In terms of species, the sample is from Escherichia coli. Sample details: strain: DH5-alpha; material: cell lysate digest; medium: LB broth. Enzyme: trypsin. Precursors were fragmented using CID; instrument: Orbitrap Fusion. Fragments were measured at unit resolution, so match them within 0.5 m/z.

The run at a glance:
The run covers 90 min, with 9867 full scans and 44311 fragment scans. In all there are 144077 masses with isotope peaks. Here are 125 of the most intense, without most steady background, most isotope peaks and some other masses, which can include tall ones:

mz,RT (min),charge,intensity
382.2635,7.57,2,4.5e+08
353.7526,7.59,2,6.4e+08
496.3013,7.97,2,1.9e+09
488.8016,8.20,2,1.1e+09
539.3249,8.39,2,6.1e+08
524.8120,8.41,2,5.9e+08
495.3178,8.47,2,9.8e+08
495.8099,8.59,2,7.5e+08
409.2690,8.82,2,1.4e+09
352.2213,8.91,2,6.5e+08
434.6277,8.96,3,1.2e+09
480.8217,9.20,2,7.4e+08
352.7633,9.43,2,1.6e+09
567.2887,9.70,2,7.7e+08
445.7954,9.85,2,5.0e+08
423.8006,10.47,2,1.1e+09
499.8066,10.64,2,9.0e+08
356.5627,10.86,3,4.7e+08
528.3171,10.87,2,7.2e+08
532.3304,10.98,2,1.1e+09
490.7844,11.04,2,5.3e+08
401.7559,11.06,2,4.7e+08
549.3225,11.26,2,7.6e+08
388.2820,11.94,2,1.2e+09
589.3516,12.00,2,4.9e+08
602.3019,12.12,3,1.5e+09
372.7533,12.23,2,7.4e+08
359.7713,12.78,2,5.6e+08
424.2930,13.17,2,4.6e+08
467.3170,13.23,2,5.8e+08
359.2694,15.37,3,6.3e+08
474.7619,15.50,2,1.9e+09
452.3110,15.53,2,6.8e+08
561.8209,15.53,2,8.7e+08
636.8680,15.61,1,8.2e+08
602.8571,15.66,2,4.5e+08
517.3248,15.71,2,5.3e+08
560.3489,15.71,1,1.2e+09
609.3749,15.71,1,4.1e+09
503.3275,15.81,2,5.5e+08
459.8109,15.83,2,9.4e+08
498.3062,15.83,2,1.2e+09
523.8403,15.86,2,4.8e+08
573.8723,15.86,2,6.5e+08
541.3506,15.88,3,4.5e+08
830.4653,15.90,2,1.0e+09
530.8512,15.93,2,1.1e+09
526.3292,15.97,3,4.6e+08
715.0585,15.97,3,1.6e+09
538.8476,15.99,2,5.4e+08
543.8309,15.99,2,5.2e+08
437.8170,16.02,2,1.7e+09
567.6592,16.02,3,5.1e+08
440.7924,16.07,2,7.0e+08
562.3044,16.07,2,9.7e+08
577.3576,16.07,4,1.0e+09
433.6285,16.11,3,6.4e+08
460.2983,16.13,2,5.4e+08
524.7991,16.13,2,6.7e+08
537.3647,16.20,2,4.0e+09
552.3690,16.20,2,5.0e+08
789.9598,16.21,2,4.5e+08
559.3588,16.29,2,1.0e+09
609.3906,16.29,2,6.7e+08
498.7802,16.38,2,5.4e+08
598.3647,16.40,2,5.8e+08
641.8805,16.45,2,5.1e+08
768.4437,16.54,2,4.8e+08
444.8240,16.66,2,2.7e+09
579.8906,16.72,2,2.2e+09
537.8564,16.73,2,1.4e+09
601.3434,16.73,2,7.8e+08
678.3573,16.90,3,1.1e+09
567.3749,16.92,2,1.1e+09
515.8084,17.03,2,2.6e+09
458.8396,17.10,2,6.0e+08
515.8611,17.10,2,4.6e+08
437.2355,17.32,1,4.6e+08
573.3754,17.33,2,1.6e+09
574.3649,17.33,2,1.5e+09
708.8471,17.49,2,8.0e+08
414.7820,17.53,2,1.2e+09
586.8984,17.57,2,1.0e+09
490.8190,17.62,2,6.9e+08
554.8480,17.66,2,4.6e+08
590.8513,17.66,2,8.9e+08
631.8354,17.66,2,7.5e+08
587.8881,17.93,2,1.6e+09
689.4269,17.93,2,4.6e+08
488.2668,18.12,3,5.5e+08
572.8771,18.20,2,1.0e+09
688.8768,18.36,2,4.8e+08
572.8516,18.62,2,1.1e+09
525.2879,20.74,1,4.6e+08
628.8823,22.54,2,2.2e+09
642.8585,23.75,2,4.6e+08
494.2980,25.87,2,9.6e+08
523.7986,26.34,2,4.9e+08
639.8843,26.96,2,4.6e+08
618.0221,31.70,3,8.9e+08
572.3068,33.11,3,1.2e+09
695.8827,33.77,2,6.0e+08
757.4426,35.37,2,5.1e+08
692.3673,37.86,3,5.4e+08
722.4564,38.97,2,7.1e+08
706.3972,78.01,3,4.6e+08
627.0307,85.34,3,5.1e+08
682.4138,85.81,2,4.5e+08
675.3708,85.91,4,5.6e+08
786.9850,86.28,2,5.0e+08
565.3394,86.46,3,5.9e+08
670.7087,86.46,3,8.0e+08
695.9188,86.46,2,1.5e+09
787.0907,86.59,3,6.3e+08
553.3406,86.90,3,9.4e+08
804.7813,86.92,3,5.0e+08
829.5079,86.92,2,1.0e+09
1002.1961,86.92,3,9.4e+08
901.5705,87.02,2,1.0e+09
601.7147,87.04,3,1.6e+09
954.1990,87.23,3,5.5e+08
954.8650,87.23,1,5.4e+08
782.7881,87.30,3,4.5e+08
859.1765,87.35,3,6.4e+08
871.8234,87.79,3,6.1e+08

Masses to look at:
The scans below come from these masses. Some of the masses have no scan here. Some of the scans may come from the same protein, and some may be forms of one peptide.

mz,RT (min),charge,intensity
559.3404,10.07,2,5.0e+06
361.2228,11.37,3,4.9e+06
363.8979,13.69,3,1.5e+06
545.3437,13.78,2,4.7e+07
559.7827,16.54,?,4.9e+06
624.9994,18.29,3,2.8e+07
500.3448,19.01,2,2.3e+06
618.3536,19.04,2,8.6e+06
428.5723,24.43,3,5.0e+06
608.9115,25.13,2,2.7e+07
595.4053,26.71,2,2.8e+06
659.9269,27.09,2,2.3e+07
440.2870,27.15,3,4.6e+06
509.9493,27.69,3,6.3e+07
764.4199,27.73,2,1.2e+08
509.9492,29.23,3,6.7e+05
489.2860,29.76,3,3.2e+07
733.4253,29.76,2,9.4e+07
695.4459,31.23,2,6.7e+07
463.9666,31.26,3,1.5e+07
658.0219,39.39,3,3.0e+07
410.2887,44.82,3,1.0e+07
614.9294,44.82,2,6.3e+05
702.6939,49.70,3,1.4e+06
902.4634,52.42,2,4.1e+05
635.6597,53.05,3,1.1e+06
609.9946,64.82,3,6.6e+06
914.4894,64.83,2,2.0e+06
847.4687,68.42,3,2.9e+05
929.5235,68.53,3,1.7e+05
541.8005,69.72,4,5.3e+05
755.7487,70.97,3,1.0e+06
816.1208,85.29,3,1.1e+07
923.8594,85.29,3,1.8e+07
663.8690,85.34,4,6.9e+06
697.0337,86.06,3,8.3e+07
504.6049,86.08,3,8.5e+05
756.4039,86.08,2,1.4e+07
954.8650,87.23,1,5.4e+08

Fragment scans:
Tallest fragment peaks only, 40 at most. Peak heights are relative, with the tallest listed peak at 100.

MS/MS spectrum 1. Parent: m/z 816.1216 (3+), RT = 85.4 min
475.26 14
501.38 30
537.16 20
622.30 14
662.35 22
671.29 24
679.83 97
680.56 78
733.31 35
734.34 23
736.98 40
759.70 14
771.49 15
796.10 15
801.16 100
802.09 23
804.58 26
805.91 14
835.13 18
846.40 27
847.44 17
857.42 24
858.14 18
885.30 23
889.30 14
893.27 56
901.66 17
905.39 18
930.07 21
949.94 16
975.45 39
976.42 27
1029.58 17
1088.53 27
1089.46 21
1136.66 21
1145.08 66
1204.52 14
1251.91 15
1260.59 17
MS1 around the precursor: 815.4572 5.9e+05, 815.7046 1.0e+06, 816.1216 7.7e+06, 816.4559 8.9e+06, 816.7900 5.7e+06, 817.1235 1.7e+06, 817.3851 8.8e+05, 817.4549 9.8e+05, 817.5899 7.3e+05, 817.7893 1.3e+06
Matched peaks:
- 662.35: y5
- 733.31: y6 +A
- 846.40: y7 +L
- 975.45: y8 +E
- 1088.53: y9 +I
- 1260.59: y11 +GD
- 771.49: b3 +(tmt)-K(tmt)AL
- 501.38: b5^2 +TE
- 679.83: b9^2
- 801.16: b11^2 +IE
- 857.42: b12^2 +L
- 893.27: b13^2 +A
- 949.94: b14^2 +I
- 1136.66: b17^2 +ENM
- 847.44: y7 M+1
- 976.42: y8 M+1
- 1089.46: y9 M+1
Peptide call: (tmt)-K(tmt)ALTEANGDIELAIENMR
Estimated confidence: 0.99
Source protein: Elongation factor Ts (tsf, P0A6P3)

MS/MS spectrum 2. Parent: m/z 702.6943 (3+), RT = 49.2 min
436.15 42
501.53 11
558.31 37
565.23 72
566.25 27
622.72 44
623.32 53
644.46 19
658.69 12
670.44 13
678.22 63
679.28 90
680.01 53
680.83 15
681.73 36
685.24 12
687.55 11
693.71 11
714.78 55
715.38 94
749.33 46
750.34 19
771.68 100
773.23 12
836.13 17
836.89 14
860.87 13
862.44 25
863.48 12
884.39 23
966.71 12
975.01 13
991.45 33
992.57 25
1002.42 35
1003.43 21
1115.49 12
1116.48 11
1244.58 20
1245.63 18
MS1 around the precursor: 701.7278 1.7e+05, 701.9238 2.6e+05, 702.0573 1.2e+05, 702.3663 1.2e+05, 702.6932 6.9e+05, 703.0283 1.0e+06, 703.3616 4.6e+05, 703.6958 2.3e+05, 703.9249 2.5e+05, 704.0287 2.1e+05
Matched peaks:
- 436.15: y3 +NM(ox)R
- 565.23: y4 +E
- 678.22: y5 +I
- 749.33: y6 +A
- 862.44: y7 +L
- 991.45: y8 +E
- 644.46: b4
- 715.38: b5 +A
- 1002.42: b8 +N(deam)GD
- 1115.49: b9 +I
- 558.31: b9^2
- 1244.58: b10 +E
- 622.72: b10^2
- 679.28: b11^2 +L
- 714.78: b12^2 +A
- 771.68: b13^2 +I
- 836.13: b14^2 +E
- 966.71: b16^2 +NM(ox)
- 670.44: b11-H2O^2
- 566.25: y4 M+1
- 750.34: y6 M+1
- 863.48: y7 M+1
- 992.57: y8 M+1
- 1003.43: b8 M+1
- 1245.63: b10 M+1
Peptide call: (tmt)-ALTEAN(deam)GDIELAIENM(ox)R
Estimated confidence: 0.95
Source protein: Elongation factor Ts (tsf, P0A6P3)

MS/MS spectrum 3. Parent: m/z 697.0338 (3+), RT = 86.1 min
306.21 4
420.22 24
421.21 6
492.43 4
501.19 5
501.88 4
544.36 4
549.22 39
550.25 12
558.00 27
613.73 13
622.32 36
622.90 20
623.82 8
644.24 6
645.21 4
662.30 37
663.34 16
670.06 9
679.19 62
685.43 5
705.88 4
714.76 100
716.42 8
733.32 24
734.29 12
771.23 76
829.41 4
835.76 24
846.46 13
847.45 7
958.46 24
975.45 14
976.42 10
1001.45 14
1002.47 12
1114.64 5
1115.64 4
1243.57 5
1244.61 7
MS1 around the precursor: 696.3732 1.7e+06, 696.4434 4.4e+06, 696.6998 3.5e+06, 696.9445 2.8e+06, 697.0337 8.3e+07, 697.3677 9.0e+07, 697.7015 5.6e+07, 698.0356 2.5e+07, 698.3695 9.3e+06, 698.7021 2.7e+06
Against scan 1, the neutral mass is about 357.26 Da lighter. The peaks in common include that scan's y5, y6, y7 and y8. Moved by the same mass, divided by the ion's charge: scan 1's b9^2 to 501.19 (b8^2 here), b11^2 to 622.32 (b10^2 here), b12^2 to 679.19 (b11^2 here), b13^2 to 714.76 (b12^2 here), b14^2 to 771.23 (b13^2 here).
Matched peaks:
- 306.21: y2 +MR
- 420.22: y3 +N
- 549.22: y4 +E
- 662.30: y5 +I
- 733.32: y6 +A
- 846.46: y7 +L
- 975.45: y8 +E
- 1001.45: b8
- 501.19: b8^2
- 1114.64: b9 +I
- 558.00: b9^2
- 1243.57: b10 +E
- 622.32: b10^2
- 679.19: b11^2 +L
- 714.76: b12^2 +A
- 771.23: b13^2 +I
- 835.76: b14^2 +E
- 492.43: b8-H2O^2
- 670.06: b11-H2O^2
- 958.46: y8-NH3 or b16^2
- 421.21: y3 M+1
- 550.25: y4 M+1
- 663.34: y5 M+1
- 734.29: y6 M+1
- 847.45: y7 M+1
- 976.42: y8 M+1
- 1115.64: b9 M+1
Peptide call: (tmt)-ALTEANGDIELAIENMR
Estimated confidence: 0.99
Source protein: Elongation factor Ts (tsf, P0A6P3)

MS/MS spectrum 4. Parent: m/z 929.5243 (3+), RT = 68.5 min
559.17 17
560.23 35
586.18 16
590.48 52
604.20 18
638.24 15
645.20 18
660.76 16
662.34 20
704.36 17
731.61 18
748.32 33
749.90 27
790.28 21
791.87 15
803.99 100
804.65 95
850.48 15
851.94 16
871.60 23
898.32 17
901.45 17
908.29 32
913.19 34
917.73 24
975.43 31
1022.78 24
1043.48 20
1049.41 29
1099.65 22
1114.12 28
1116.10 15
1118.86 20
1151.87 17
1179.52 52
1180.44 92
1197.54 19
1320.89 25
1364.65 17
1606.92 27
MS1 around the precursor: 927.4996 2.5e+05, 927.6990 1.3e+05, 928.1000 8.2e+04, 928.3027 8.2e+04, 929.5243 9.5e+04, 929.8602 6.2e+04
Matched peaks:
- 560.23: y3 +PSK(tmt)
- 1179.52: y8
- 590.48: y8^2
- 1364.65: y10 +GQ
- 790.28: y12^2 +LT
- 604.20: b7^2
- 1320.89: b8 +L
- 660.76: b8^2
- 1606.92: b11 +TGQ
- 803.99: b11^2
- 975.43: b14^2 +PFV
- 1049.41: b15^2 +M(ox)
Peptide call: (tmt)-K(tmt)FTGEVSLTGQPFVM(ox)EPSK(tmt) picked at isotope +1
Estimated confidence: 0.90
Source protein: Elongation factor Ts (tsf, P0A6P3)

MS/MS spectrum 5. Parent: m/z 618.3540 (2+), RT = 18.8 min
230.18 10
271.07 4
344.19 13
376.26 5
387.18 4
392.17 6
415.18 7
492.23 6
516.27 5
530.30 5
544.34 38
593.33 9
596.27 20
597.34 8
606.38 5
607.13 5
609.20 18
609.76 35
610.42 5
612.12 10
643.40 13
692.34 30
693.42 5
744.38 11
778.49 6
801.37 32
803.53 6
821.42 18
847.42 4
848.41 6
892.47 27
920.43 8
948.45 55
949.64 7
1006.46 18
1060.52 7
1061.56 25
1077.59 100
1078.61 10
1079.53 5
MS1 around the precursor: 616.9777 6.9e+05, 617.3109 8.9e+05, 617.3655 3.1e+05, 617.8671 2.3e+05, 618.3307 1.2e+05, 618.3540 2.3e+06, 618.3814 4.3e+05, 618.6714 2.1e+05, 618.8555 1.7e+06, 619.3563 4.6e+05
Matched peaks:
- 492.23: y4
- 593.33: y5 +T
- 692.34: y6 +V
- 821.42: y7 +E
- 892.47: y8 +A
- 344.19: b1 +(tmt)-N
- 415.18: b2 +A
- 544.34: b3 +E
- 643.40: b4 +V
- 744.38: b5 +T
- 801.37: b6 +G
- 948.45: b7 +F
- 1061.56: b8 +I
- 271.07: y2-NH3
- 803.53: y7-H2O
- 387.18: a2
- 516.27: a3
- 920.43: a7
- 609.76: precursor-H2O^2
- 693.42: y6 M+1
- 949.64: b7 M+1
Peptide call: (tmt)-NAEVTGFIR
Estimated confidence: 0.99
Source protein: Elongation factor Ts (tsf, P0A6P3)

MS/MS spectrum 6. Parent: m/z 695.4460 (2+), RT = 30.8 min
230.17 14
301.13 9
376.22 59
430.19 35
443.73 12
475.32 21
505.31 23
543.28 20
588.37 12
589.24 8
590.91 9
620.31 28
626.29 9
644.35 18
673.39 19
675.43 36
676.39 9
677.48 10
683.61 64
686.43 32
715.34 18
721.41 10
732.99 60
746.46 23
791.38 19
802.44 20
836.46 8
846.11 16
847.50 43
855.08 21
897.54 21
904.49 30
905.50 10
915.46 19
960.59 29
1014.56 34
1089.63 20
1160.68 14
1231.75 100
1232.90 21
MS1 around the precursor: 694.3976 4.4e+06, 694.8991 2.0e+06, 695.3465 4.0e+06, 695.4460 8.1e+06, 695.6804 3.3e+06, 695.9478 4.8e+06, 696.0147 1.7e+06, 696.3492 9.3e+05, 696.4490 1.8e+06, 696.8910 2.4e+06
Matched peaks:
- 376.22: y1 +K(tmt)
- 475.32: y2 +V
- 588.37: y3 +L
- 675.43: y4 +S
- 746.46: y5 +A
- 847.50: y6 +T
- 960.59: y7 +I
- 1089.63: y8 +E
- 301.13: b1 +(tmt)-A
- 430.19: b2 +E
- 543.28: b3 +I
- 644.35: b4 +T
- 715.34: b5 +A
- 802.44: b6 +S
- 915.46: b7 +L
- 1014.56: b8 +V
- 626.29: b4-H2O
- 897.54: b7-H2O
- 686.43: precursor-H2O^2
- 676.39: y4 M+1
Peptide call: (tmt)-AEITASLVK(tmt)
Estimated confidence: 0.99
Source protein: Elongation factor Ts (tsf, P0A6P3)

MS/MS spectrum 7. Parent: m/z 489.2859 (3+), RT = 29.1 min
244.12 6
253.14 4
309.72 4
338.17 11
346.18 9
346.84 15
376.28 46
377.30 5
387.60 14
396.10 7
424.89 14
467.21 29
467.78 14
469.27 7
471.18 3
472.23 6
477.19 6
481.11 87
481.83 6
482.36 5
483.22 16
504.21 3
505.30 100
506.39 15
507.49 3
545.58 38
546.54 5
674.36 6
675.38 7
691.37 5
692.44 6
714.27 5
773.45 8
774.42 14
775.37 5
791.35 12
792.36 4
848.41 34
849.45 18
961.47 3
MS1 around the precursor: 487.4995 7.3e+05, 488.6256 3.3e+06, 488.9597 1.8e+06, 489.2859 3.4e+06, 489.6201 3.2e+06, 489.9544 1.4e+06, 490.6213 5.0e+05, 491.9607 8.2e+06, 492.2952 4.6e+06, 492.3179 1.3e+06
Matched peaks:
- 376.28: y1 +K(tmt)
- 505.30: y2 +E
- 253.14: y2^2
- 309.72: y3^2 +I
- 675.38: y4 +G
- 338.17: y4^2
- 791.35: b5
- 396.10: b5^2
- 848.41: b6 +G
- 424.89: b6^2
- 961.47: b7 +I
- 773.45: b5-H2O
- 481.11: y7^2 or b7^2
- 545.58: y8^2 or b8^2
- 483.22: precursor-H2O^3
- 506.39: y2 M+1
- 792.36: b5 M+1
- 849.45: b6 M+1
Peptide call: (tmt)-FEVGEGIEK(tmt)
Estimated confidence: 0.99
Source protein: Elongation factor Ts (tsf, P0A6P3)

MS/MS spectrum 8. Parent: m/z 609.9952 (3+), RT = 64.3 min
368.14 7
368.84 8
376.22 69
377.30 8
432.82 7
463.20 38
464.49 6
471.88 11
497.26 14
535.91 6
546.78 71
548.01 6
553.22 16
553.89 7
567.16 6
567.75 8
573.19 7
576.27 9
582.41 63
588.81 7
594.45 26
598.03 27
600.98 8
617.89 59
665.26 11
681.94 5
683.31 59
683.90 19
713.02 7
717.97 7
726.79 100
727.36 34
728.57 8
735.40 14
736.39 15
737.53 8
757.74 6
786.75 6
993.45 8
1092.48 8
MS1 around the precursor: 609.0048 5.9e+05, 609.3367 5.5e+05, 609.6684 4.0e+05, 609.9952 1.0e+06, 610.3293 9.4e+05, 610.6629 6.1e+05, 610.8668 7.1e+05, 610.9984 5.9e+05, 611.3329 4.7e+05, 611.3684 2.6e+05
Matched peaks:
- 376.22: y1 +K(tmt)
- 463.20: y2 +S
- 594.45: y3 +M
- 665.26: y4 +A
- 736.39: y5 +A
- 368.84: y5^2
- 553.89: y9^2
- 735.40: y12^2 +TDF
- 432.82: b6^2
- 993.45: b7 +E
- 497.26: b7^2
- 1092.48: b8 +V
- 546.78: b8^2
- 582.41: b9^2 +A
- 617.89: b10^2 +A
- 683.31: b11^2 +M
- 726.79: b12^2 +S
- 576.27: y3-H2O
- 573.19: b9-H2O^2
- 717.97: b12-H2O^2
- 377.30: y1 M+1
- 737.53: y5 M+1
Peptide call: (tmt)-ETDFAAEVAAMSK(tmt)
Estimated confidence: 0.99
Source protein: Elongation factor Ts (tsf, P0A6P3)

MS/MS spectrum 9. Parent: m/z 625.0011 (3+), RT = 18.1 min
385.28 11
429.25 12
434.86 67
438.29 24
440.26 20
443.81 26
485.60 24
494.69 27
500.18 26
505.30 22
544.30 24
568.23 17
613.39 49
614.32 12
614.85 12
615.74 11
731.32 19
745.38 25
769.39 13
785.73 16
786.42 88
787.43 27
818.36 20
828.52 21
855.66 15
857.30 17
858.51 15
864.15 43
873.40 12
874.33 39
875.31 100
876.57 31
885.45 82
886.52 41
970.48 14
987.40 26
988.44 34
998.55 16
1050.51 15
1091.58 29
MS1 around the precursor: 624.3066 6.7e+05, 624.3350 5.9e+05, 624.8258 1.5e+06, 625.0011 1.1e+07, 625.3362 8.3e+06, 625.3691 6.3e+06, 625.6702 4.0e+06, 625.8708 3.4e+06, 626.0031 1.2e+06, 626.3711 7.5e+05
Matched peaks:
- 440.26: y4
- 568.23: y5 +Q
- 731.32: y6 +Y
- 818.36: y7 +S
- 875.31: y8 +G
- 438.29: y8^2
- 988.44: y9 +L
- 494.69: y9^2
- 544.30: y10^2 +V
- 786.42: b6
- 885.45: b7 +V
- 998.55: b8 +L
- 429.25: y8-H2O^2
- 787.43: b6 M+1
- 886.52: b7 M+1
Peptide call: (tmt)-AALEGDVLGSYQHGAR
Estimated confidence: 0.99
Source protein: Elongation factor Ts (tsf, P0A6P3)

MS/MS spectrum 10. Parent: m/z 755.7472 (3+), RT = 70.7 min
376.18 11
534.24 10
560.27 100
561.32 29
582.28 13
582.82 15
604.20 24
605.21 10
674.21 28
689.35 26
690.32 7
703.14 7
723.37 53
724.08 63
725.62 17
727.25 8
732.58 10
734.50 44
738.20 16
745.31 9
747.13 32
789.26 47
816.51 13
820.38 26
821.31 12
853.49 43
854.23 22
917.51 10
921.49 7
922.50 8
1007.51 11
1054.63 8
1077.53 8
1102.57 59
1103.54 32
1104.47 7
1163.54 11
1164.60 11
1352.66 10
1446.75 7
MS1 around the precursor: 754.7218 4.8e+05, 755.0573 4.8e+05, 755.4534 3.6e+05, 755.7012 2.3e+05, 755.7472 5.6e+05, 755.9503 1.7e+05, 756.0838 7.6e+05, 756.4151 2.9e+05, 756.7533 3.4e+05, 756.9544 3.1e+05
Matched peaks:
- 376.18: y1 +K(tmt)
- 560.27: y3 +PS
- 689.35: y4 +E
- 820.38: y5 +M
- 534.24: y7^2 +FV
- 1163.54: y8 +P
- 582.82: y8^2
- 725.62: y11^2 +TGQ
- 703.14: b5
- 917.51: b7 +LT
- 1102.57: b9 +GQ
- 723.37: b12^2 +PFV
- 789.26: b13^2 +M
- 853.49: b14^2 +E
- 816.51: b6 or y13-H2O^2
- 561.32: y3 M+1
- 690.32: y4 M+1
- 821.31: y5 M+1
- 1103.54: b9 M+1
Peptide call: (tmt)-TGEVSLTGQPFVMEPSK(tmt)
Estimated confidence: 0.99
Source protein: Elongation factor Ts (tsf, P0A6P3)

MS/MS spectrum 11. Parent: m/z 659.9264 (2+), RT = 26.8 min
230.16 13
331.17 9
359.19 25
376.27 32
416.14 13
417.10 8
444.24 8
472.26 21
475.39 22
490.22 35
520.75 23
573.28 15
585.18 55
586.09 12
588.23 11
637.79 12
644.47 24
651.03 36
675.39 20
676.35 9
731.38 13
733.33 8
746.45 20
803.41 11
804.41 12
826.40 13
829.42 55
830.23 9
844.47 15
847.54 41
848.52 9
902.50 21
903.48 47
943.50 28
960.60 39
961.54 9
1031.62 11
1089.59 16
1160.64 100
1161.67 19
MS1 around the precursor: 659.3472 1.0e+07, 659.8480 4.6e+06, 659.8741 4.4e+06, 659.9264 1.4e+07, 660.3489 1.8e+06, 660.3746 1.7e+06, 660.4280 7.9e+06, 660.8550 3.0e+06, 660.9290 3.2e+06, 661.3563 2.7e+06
Compared with scan 6, the neutral mass is about 71.04 Da lighter. Recurring here: that scan's y1, y2, y4, y5, y6 and y7. Moved by the same mass: scan 6's b2 to 359.19 (b1 here), b3 to 472.26 (b2 here), b4 to 573.28 (b3 here), b5 to 644.47 (b4 here), b6 to 731.38 (b5 here).
Matched peaks:
- 376.27: y1 +K(tmt)
- 475.39: y2 +V
- 675.39: y4 +SL
- 746.45: y5 +A
- 847.54: y6 +T
- 960.60: y7 +I
- 359.19: b1 +(tmt)-E
- 472.26: b2 +I
- 573.28: b3 +T
- 644.47: b4 +A
- 731.38: b5 +S
- 844.47: b6 +L
- 943.50: b7 +V
- 826.40: b6-H2O
- 331.17: a1
- 444.24: a2
- 651.03: precursor-H2O^2
- 676.35: y4 M+1
- 848.52: y6 M+1
- 961.54: y7 M+1
Peptide call: (tmt)-EITASLVK(tmt)
Estimated confidence: 0.99
Source protein: Elongation factor Ts (tsf, P0A6P3)

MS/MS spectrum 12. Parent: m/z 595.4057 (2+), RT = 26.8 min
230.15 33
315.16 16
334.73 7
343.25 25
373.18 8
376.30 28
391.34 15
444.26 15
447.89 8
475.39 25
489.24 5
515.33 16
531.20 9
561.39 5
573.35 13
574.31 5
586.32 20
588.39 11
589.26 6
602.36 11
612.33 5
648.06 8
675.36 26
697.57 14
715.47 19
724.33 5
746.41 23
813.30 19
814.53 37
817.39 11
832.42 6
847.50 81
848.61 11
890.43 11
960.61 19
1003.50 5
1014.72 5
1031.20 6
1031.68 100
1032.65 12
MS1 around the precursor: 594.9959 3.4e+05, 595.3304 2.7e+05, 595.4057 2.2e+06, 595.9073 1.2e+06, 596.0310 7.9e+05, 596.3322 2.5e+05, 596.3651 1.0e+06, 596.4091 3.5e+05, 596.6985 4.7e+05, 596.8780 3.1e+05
Against scan 11, this peptide measures about 129.04 Da lighter. Shared peaks include that scan's y1, y2, y4, y5 and y6. Moved by the same mass: that scan's b2 to 343.25 (b1 here), b3 to 444.26 (b2 here), b4 to 515.33 (b3 here), b5 to 602.36 (b4 here), b6 to 715.47 (b5 here).
Matched peaks:
- 376.30: y1 +K(tmt)
- 475.39: y2 +V
- 588.39: y3 +L
- 675.36: y4 +S
- 746.41: y5 +A
- 847.50: y6 +T
- 343.25: b1 +(tmt)-I
- 444.26: b2 +T
- 515.33: b3 +A
- 602.36: b4 +S
- 715.47: b5 +L
- 814.53: b6 +V
- 315.16: a1
- 586.32: precursor-H2O^2
- 848.61: y6 M+1
Peptide call: (tmt)-ITASLVK(tmt)
Estimated confidence: 0.99
Source protein: Elongation factor Ts (tsf, P0A6P3)

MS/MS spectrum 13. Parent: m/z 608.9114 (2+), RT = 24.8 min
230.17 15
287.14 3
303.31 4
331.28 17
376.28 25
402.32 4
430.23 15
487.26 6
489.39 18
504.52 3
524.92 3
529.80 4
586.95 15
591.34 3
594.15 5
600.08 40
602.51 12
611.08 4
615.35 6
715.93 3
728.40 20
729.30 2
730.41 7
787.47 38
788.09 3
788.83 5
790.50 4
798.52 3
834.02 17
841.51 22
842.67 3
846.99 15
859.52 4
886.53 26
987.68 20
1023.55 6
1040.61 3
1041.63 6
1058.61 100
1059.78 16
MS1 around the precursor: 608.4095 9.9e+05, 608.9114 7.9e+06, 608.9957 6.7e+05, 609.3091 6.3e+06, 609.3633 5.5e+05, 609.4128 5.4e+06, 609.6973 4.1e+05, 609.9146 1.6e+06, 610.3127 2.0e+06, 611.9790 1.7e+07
Matched peaks:
- 376.28: y1 +K(tmt)
- 489.39: y2 +L
- 602.51: y3 +L
- 730.41: y4 +Q
- 787.47: y5 +G
- 886.53: y6 +V
- 331.28: b1 +(tmt)-T
- 430.23: b2 +V
- 487.26: b3 +G
- 615.35: b4 +Q
- 728.40: b5 +L
- 841.51: b6 +L
- 303.31: a1
- 402.32: a2
- 600.08: precursor-H2O^2
- 729.30: b5 M+1
- 842.67: b6 M+1
Peptide call: (tmt)-TVGQLLK(tmt)
Estimated confidence: 0.75
Close rivals: (tmt)-TVGQLIK(tmt) (0.25)
The sequence fits with Ile and with Leu.
Source protein: Elongation factor Ts (tsf, P0A6P3) (or a close relative)

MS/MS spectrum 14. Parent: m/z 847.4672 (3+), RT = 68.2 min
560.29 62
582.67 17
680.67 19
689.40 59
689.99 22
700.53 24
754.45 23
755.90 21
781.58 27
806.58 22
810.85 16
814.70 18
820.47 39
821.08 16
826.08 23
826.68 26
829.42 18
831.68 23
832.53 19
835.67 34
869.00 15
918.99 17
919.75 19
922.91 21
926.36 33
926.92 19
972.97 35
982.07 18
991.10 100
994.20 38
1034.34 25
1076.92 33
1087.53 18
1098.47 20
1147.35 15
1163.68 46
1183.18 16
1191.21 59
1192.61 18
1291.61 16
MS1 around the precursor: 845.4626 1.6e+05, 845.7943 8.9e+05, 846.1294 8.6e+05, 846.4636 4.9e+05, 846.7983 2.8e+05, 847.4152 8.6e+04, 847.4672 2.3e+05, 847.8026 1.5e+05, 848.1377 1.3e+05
Compared with scan 10, this peptide measures about 275.16 Da heavier. Recurring here: that scan's y3, y4, y5 and y8. Moved by the same mass, divided by the ion's charge: that scan's b7 to 1192.61 (b9 here), b13^2 to 926.36 (b15^2 here), b14^2 to 991.10 (b16^2 here).
Matched peaks:
- 560.29: y3 +PSK(tmt)
- 689.40: y4 +E
- 820.47: y5 +M
- 1163.68: y8 +PFV
- 1291.61: y9 +Q
- 1192.61: b9
- 926.36: b15^2
- 991.10: b16^2 +E
- 982.07: b16-H2O^2
Peptide call: K(tmt)FTGEVSLTGQPFVMEPSK(tmt)
Estimated confidence: 0.80
Close rivals: (tmt)-KFTGEVSLTGQPFVMEPSK(tmt) (0.10)
The peaks do not settle the modification site.
Source protein: Elongation factor Ts (tsf, P0A6P3)

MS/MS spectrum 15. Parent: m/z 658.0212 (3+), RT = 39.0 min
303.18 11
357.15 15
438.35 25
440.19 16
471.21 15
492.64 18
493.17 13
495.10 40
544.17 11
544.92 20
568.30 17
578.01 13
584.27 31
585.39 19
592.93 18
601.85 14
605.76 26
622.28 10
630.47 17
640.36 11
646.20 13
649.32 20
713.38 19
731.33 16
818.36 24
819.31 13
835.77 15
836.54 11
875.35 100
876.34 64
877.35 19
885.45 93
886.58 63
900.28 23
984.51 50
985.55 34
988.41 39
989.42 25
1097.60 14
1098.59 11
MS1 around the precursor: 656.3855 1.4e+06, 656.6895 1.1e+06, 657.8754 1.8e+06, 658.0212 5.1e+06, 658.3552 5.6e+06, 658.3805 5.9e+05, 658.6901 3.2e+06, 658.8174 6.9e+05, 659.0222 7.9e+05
Against scan 9, the neutral mass is about 99.06 Da heavier. Recurring here: scan 9's y5, y6, y7, y8, y8^2, y9, y9^2 and y10^2. Moved by the same mass: that scan's b6 to 885.45 (b7 here), b7 to 984.51 (b8 here), b8 to 1097.60 (b9 here).
Matched peaks:
- 303.18: y3 +GAR
- 440.19: y4 +H
- 568.30: y5 +Q
- 731.33: y6 +Y
- 818.36: y7 +S
- 875.35: y8 +G
- 438.35: y8^2
- 988.41: y9 +L
- 495.10: y9^2
- 544.17: y10^2 +V
- 601.85: y11^2 +D
- 630.47: y12^2 +G
- 471.21: b3 +(tmt)-VAA
- 584.27: b4 +L
- 713.38: b5 +E
- 885.45: b7 +GD
- 984.51: b8 +V
- 492.64: b8^2
- 1097.60: b9 +L
- 578.01: b10^2 +G
- 835.77: b14^2
- 592.93: y11-H2O^2
- 819.31: y7 M+1
- 876.34: y8 M+1
- 886.58: b7 M+1
- 985.55: b8 M+1
- 989.42: y9 M+1
- 1098.59: b9 M+1
Peptide call: (tmt)-VAALEGDVLGSYQHGAR
Estimated confidence: 0.99
Source protein: Elongation factor Ts (tsf, P0A6P3)

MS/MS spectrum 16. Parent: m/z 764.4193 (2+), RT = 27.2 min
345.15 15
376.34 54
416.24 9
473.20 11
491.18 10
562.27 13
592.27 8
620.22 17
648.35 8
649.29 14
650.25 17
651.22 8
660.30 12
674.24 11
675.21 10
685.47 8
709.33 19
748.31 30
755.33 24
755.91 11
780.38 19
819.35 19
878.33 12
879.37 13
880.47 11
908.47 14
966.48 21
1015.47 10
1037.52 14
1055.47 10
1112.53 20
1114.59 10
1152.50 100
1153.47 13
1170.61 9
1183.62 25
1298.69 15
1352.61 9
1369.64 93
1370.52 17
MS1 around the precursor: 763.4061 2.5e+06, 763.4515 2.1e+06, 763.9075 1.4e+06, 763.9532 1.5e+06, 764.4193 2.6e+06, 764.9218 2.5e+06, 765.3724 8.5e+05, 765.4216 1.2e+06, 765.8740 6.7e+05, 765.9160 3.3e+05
Matched peaks:
- 376.34: y1 +K(tmt)
- 491.18: y2 +D
- 562.27: y3 +A
- 709.33: y4 +F
- 780.38: y5 +A
- 908.47: y6 +Q
- 1055.47: y7 +F
- 1112.53: y8 +G
- 1183.62: y9 +A
- 345.15: b1 +(tmt)-D
- 416.24: b2 +A
- 473.20: b3 +G
- 620.22: b4 +F
- 748.31: b5 +Q
- 819.35: b6 +A
- 966.48: b7 +F
- 1037.52: b8 +A
- 1152.50: b9 +D
- 592.27: a4 or y9^2
- 755.33: precursor-H2O^2
- 1153.47: b9 M+1
Peptide call: (tmt)-DAGFQAFADK(tmt)
Estimated confidence: 0.99
Source protein: Elongation factor Ts (tsf, P0A6P3)

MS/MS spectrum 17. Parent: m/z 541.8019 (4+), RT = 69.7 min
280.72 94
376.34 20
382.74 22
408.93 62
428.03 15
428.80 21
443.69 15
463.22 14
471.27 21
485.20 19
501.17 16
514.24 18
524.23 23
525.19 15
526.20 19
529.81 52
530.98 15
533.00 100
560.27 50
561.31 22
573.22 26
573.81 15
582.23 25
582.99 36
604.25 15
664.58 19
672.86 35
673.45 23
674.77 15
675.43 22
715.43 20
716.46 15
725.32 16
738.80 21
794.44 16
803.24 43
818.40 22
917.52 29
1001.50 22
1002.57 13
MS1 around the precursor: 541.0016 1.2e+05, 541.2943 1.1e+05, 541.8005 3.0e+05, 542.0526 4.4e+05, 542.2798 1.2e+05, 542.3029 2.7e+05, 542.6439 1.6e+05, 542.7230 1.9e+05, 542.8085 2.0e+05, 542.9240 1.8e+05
Compared with scan 10, the neutral mass is about 101.04 Da lighter. Recurring here: that scan's y1, y3 and y11^2. Moved by the same mass, divided by the ion's charge: scan 10's b9 to 1001.50 (b8 here), b12^2 to 672.86 (b11^2 here), b13^2 to 738.80 (b12^2 here), b14^2 to 803.24 (b13^2 here).
Matched peaks:
- 376.34: y1 +K(tmt)
- 463.22: y2 +S
- 560.27: y3 +P
- 280.72: y3^2
- 582.23: y8^2
- 674.77: y10^2 +GQ
- 725.32: y11^2 +T
- 715.43: b5
- 408.93: b6^2 +T
- 1001.50: b8 +GQ
- 501.17: b8^2
- 672.86: b11^2 +PFV
- 738.80: b12^2 +M
- 803.24: b13^2 +E
- 561.31: y3 M+1
- 1002.57: b8 M+1
Peptide call: (tmt)-GEVSLTGQPFVMEPSK(tmt)
Estimated confidence: 0.90
Source protein: Elongation factor Ts (tsf, P0A6P3)

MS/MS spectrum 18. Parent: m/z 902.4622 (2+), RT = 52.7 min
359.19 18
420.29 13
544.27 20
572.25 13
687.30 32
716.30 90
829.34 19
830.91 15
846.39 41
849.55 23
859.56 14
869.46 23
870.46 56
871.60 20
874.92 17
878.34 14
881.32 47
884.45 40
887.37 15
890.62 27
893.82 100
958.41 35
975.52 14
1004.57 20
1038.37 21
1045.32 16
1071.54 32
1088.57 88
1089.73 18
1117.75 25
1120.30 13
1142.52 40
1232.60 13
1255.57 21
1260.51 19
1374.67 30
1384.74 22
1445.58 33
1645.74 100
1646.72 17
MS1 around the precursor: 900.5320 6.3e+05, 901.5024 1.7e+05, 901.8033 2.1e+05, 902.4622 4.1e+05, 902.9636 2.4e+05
Compared with scan 3, this peptide measures about 285.17 Da lighter. The peaks in common include that scan's y3, y7 and y8. Moved by the same mass: that scan's b8 to 716.30 (b5 here), b9 to 829.34 (b6 here), b10 to 958.41 (b7 here).
Matched peaks:
- 420.29: y3 +NMR
- 846.39: y7
- 975.52: y8 +E
- 1088.57: y9 +I
- 1260.51: y11 +GD
- 1374.67: y12 +N
- 1445.58: y13 +A
- 359.19: b1 +(tmt)-E
- 544.27: b3 +AN
- 716.30: b5 +GD
- 829.34: b6 +I
- 958.41: b7 +E
- 1071.54: b8 +L
- 1142.52: b9 +A
- 1255.57: b10 +I
- 1384.74: b11 +E
- 893.82: precursor-H2O^2
- 1089.73: y9 M+1
Peptide call: (tmt)-EANGDIELAIENMR
Estimated confidence: 0.99
Source protein: Elongation factor Ts (tsf, P0A6P3)

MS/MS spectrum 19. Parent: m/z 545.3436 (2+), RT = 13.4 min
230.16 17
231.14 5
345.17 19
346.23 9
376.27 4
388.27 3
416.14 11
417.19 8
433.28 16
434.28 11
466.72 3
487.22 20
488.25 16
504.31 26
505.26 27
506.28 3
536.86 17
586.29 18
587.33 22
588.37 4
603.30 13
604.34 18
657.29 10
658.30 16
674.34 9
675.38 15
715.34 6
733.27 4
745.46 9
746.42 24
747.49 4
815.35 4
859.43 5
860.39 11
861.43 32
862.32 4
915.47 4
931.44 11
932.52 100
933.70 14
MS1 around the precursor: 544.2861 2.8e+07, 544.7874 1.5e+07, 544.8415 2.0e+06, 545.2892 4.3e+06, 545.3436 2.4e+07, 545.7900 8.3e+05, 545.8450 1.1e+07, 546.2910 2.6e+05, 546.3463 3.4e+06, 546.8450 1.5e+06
Matched peaks:
- 376.27: y1 +K(tmt)
- 433.28: y2 +G
- 504.31: y3 +A
- 603.30: y4 +V
- 674.34: y5 +A
- 745.46: y6 +A
- 345.17: b1 +(tmt)-D
- 416.14: b2 +A
- 487.22: b3 +A
- 586.29: b4 +V
- 657.29: b5 +A
- 388.27: a2
Peptide call: (tmt)-DAAVAGK(tmt)
Estimated confidence: 0.99
Source protein: Elongation factor Ts (tsf, P0A6P3)

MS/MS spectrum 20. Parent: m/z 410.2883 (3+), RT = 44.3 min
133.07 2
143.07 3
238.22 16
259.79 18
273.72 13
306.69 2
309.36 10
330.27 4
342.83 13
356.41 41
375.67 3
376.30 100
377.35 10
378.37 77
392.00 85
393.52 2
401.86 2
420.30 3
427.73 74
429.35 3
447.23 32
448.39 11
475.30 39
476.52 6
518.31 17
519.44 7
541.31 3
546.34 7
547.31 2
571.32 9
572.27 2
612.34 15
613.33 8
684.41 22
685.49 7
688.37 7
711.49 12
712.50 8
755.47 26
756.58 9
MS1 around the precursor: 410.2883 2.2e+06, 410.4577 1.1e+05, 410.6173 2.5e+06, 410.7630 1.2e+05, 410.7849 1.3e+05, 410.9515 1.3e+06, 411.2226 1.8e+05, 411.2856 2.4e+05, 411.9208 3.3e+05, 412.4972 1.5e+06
Matched peaks:
- 376.30: y1 +K(tmt)
- 447.23: y2 +A
- 518.31: y3 +A
- 259.79: y3^2
- 309.36: y4^2 +V
- 612.34: b4
- 711.49: b5 +V
- 356.41: b5^2
- 392.00: b6^2 +A
- 427.73: b7^2 +A
- 429.35: y2-H2O
- 377.35: y1 M+1
- 448.39: y2 M+1
- 519.44: y3 M+1
Peptide call: (tmt)-IGVLVAAK(tmt)
Estimated confidence: 0.99
Source protein: Elongation factor Ts (tsf, P0A6P3)

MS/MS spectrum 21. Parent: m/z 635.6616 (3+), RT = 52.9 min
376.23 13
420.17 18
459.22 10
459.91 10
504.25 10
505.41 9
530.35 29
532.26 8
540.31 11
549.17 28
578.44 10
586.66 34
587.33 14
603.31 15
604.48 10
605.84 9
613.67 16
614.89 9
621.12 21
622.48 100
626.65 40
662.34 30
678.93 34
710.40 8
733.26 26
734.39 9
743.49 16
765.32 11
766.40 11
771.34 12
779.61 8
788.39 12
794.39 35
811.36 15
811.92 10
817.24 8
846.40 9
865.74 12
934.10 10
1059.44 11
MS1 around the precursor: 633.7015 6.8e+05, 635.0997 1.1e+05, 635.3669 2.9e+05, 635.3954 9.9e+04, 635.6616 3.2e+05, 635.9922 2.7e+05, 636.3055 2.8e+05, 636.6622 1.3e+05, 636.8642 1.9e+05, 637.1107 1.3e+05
Relative to scan 18, this peptide measures about 101.05 Da heavier. Recurring here: scan 18's y3 and y7. Shifted by that mass: that scan's b5 to 817.24 (b6 here), b7 to 1059.44 (b8 here).
Matched peaks:
- 420.17: y3 +NMR
- 549.17: y4 +E
- 662.34: y5 +I
- 733.26: y6 +A
- 846.40: y7 +L
- 817.24: b6
- 1059.44: b8 +IE
- 530.35: b8^2
- 586.66: b9^2 +L
- 622.48: b10^2 +A
- 678.93: b11^2 +I
- 743.49: b12^2 +E
- 734.39: y6 M+1
Peptide call: (tmt)-TEANGDIELAIENMR
Estimated confidence: 0.99
Source protein: Elongation factor Ts (tsf, P0A6P3)

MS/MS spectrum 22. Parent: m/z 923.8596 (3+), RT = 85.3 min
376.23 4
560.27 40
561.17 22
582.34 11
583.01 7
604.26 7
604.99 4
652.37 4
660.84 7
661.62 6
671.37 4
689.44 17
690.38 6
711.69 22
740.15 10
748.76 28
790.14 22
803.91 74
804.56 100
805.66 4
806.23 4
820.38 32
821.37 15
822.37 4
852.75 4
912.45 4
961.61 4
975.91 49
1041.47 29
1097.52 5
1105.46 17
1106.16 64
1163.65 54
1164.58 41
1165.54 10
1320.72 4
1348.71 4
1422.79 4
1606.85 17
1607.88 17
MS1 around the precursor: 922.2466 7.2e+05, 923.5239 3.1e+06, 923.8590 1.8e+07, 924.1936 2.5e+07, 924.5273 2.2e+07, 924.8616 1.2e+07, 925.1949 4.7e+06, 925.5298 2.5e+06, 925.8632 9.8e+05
Relative to scan 10, this peptide measures about 504.34 Da heavier. Shared peaks include that scan's y1, y3, y4, y5, y8 and y8^2. Moved by the same mass, divided by the ion's charge: scan 10's b9 to 1606.85 (b11 here), b12^2 to 975.91 (b14^2 here), b13^2 to 1041.47 (b15^2 here), b14^2 to 1105.46 (b16^2 here).
Matched peaks:
- 376.23: y1 +K(tmt)
- 560.27: y3 +PS
- 689.44: y4 +E
- 820.38: y5 +M
- 1163.65: y8 +PFV
- 582.34: y8^2
- 1348.71: y10 +GQ
- 604.26: b7^2
- 1320.72: b8 +L
- 660.84: b8^2
- 711.69: b9^2 +T
- 740.15: b10^2 +G
- 1606.85: b11 +Q
- 803.91: b11^2
- 852.75: b12^2 +P
- 975.91: b14^2 +FV
- 1041.47: b15^2 +M
- 1105.46: b16^2 +E
- 671.37: y4-H2O
- 690.38: y4 M+1
- 821.37: y5 M+1
- 1164.58: y8 M+1
- 1607.88: b11 M+1
Peptide call: (tmt)-K(tmt)FTGEVSLTGQPFVMEPSK(tmt)
Estimated confidence: 0.99
Source protein: Elongation factor Ts (tsf, P0A6P3)

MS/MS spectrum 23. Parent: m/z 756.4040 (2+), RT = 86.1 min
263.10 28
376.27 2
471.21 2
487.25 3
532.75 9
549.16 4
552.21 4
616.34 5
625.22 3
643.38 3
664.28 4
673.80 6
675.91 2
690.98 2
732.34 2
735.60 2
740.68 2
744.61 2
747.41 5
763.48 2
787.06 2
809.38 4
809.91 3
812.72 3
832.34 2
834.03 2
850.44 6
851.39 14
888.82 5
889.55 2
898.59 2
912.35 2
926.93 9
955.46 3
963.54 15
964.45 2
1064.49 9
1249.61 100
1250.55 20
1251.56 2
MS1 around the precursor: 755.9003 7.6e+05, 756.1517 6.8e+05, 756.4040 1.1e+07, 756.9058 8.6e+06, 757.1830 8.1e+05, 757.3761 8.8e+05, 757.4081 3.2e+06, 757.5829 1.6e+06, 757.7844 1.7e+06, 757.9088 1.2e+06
Matched peaks:
- 263.10: y2 +PF
- 549.16: y5 +TGQ
- 664.28: b4
- 763.48: b5 +V
- 850.44: b6 +S
- 963.54: b7 +L
- 1064.49: b8 +T
- 1249.61: b10 +GQ
- 732.34: y7-NH3
- 832.34: b6-H2O
- 747.41: precursor-H2O^2
- 964.45: b7 M+1
- 1250.55: b10 M+1
Peptide call: (tmt)-FTGEVSLTGQPF
Estimated confidence: 0.99
Source protein: Elongation factor Ts (tsf, P0A6P3)

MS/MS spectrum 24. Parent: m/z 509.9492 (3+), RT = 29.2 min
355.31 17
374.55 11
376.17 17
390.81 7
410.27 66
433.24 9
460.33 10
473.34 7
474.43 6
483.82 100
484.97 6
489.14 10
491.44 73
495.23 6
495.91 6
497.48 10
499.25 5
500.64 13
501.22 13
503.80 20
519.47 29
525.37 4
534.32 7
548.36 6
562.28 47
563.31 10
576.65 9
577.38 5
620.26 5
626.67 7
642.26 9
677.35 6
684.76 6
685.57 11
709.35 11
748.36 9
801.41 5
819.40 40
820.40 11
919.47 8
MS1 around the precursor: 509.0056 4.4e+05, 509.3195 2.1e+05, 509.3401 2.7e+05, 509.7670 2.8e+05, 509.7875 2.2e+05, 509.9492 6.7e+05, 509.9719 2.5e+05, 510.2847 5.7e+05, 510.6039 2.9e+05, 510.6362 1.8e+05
The same neutral mass as scan 16, at another charge, but 2 min later. Shared peaks include that scan's b4, b5, b6, y1, y2, y3 and y4.
Matched peaks:
- 376.17: y1 +K(tmt)
- 491.44: y2 +D
- 562.28: y3 +A
- 709.35: y4 +F
- 355.31: y4^2
- 390.81: y5^2 +A
- 620.26: b4
- 748.36: b5 +Q
- 374.55: b5^2
- 819.40: b6 +A
- 410.27: b6^2
- 483.82: b7^2 +F
- 576.65: b9^2 +AD
- 801.41: b6-H2O
- 519.47: b8^2 or y7-H2O^2
- 563.31: y3 M+1
- 820.40: b6 M+1
Peptide call: (tmt)-DAGFQAFADK(tmt)
Estimated confidence: 0.99
Source protein: Elongation factor Ts (tsf, P0A6P3)

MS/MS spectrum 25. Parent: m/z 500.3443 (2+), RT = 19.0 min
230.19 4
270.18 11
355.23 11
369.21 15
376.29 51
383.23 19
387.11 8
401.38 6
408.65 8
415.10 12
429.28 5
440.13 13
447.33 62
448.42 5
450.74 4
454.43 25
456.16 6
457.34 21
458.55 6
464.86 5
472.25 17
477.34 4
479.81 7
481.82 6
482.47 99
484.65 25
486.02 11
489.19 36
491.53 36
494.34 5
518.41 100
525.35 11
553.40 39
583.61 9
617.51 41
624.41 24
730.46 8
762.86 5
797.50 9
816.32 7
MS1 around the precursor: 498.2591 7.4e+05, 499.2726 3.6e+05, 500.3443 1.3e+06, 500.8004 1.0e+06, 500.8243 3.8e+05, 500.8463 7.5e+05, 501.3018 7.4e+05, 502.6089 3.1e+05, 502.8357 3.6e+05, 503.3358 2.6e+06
Compared with scan 20, the neutral mass is about 229.17 Da lighter. The peaks in common include that scan's y1, y2 and y3. Moved by the same mass: scan 20's b4 to 383.23, b5 to 482.47.
Matched peaks:
- 376.29: y1 +K(tmt)
- 447.33: y2 +A
- 518.41: y3 +A
- 617.51: y4 +V
- 730.46: y5 +L
- 270.18: b3 +IGV
- 383.23: b4 +L
- 482.47: b5 +V
- 553.40: b6 +A
- 624.41: b7 +A
- 429.28: y2-H2O
- 525.35: a6
- 491.53: precursor-H2O^2
- 448.42: y2 M+1
Peptide call: IGVLVAAK(tmt)
Estimated confidence: 0.99
Source protein: Elongation factor Ts (tsf, P0A6P3)

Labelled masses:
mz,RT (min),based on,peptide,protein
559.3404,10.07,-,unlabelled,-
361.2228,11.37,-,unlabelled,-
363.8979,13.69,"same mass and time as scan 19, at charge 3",(tmt)-DAAVAGK(tmt),tsf
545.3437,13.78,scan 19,(tmt)-DAAVAGK(tmt),tsf
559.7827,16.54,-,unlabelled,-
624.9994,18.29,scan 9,(tmt)-AALEGDVLGSYQHGAR,tsf
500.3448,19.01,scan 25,IGVLVAAK(tmt),tsf
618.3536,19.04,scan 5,(tmt)-NAEVTGFIR,tsf
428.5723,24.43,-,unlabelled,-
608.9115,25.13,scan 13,(tmt)-TVGQLLK(tmt) (I or L uncertain),tsf (or a close relative)
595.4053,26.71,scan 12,(tmt)-ITASLVK(tmt),tsf
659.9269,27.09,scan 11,(tmt)-EITASLVK(tmt),tsf
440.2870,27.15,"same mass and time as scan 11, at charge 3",(tmt)-EITASLVK(tmt),tsf
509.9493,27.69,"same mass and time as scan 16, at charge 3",(tmt)-DAGFQAFADK(tmt),tsf
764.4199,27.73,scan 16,(tmt)-DAGFQAFADK(tmt),tsf
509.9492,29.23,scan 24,(tmt)-DAGFQAFADK(tmt),tsf
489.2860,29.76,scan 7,(tmt)-FEVGEGIEK(tmt),tsf
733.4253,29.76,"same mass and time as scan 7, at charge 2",(tmt)-FEVGEGIEK(tmt),tsf
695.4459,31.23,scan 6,(tmt)-AEITASLVK(tmt),tsf
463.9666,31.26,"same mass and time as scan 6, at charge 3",(tmt)-AEITASLVK(tmt),tsf
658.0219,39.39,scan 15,(tmt)-VAALEGDVLGSYQHGAR,tsf
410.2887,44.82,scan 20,(tmt)-IGVLVAAK(tmt),tsf
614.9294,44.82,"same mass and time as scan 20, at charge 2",(tmt)-IGVLVAAK(tmt),tsf
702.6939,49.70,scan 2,(tmt)-ALTEAN(deam)GDIELAIENM(ox)R,tsf
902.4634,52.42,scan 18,(tmt)-EANGDIELAIENMR,tsf
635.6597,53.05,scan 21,(tmt)-TEANGDIELAIENMR,tsf
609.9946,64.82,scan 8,(tmt)-ETDFAAEVAAMSK(tmt),tsf
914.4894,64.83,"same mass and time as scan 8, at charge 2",(tmt)-ETDFAAEVAAMSK(tmt),tsf
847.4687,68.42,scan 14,K(tmt)FTGEVSLTGQPFVMEPSK(tmt) (site uncertain),tsf
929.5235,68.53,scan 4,(tmt)-K(tmt)FTGEVSLTGQPFVM(ox)EPSK(tmt) picked at isotope +1,tsf
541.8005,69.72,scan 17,(tmt)-GEVSLTGQPFVMEPSK(tmt),tsf
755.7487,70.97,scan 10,(tmt)-TGEVSLTGQPFVMEPSK(tmt),tsf
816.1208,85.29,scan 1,(tmt)-K(tmt)ALTEANGDIELAIENMR,tsf
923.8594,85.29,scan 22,(tmt)-K(tmt)FTGEVSLTGQPFVMEPSK(tmt),tsf
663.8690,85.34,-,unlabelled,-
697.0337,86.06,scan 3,(tmt)-ALTEANGDIELAIENMR,tsf
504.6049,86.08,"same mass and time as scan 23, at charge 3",(tmt)-FTGEVSLTGQPF,tsf
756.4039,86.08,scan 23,(tmt)-FTGEVSLTGQPF,tsf
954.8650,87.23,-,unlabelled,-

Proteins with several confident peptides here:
- Scans 1, 2, 3, 4, 5, 6, 7, 8, 9, 10, 11, 12, 13, 14, 15, 16, 17, 18, 19, 20, 21, 22, 23, 24 and 25: 20 peptides of Elongation factor Ts (tsf, P0A6P3). These scans cover residues 2-10, 25-42, 86-95, 98-104, 135-159, 222-247, 250-267 and 269-281 of its 283 residues. 1 of the peptides could also come from a close relative.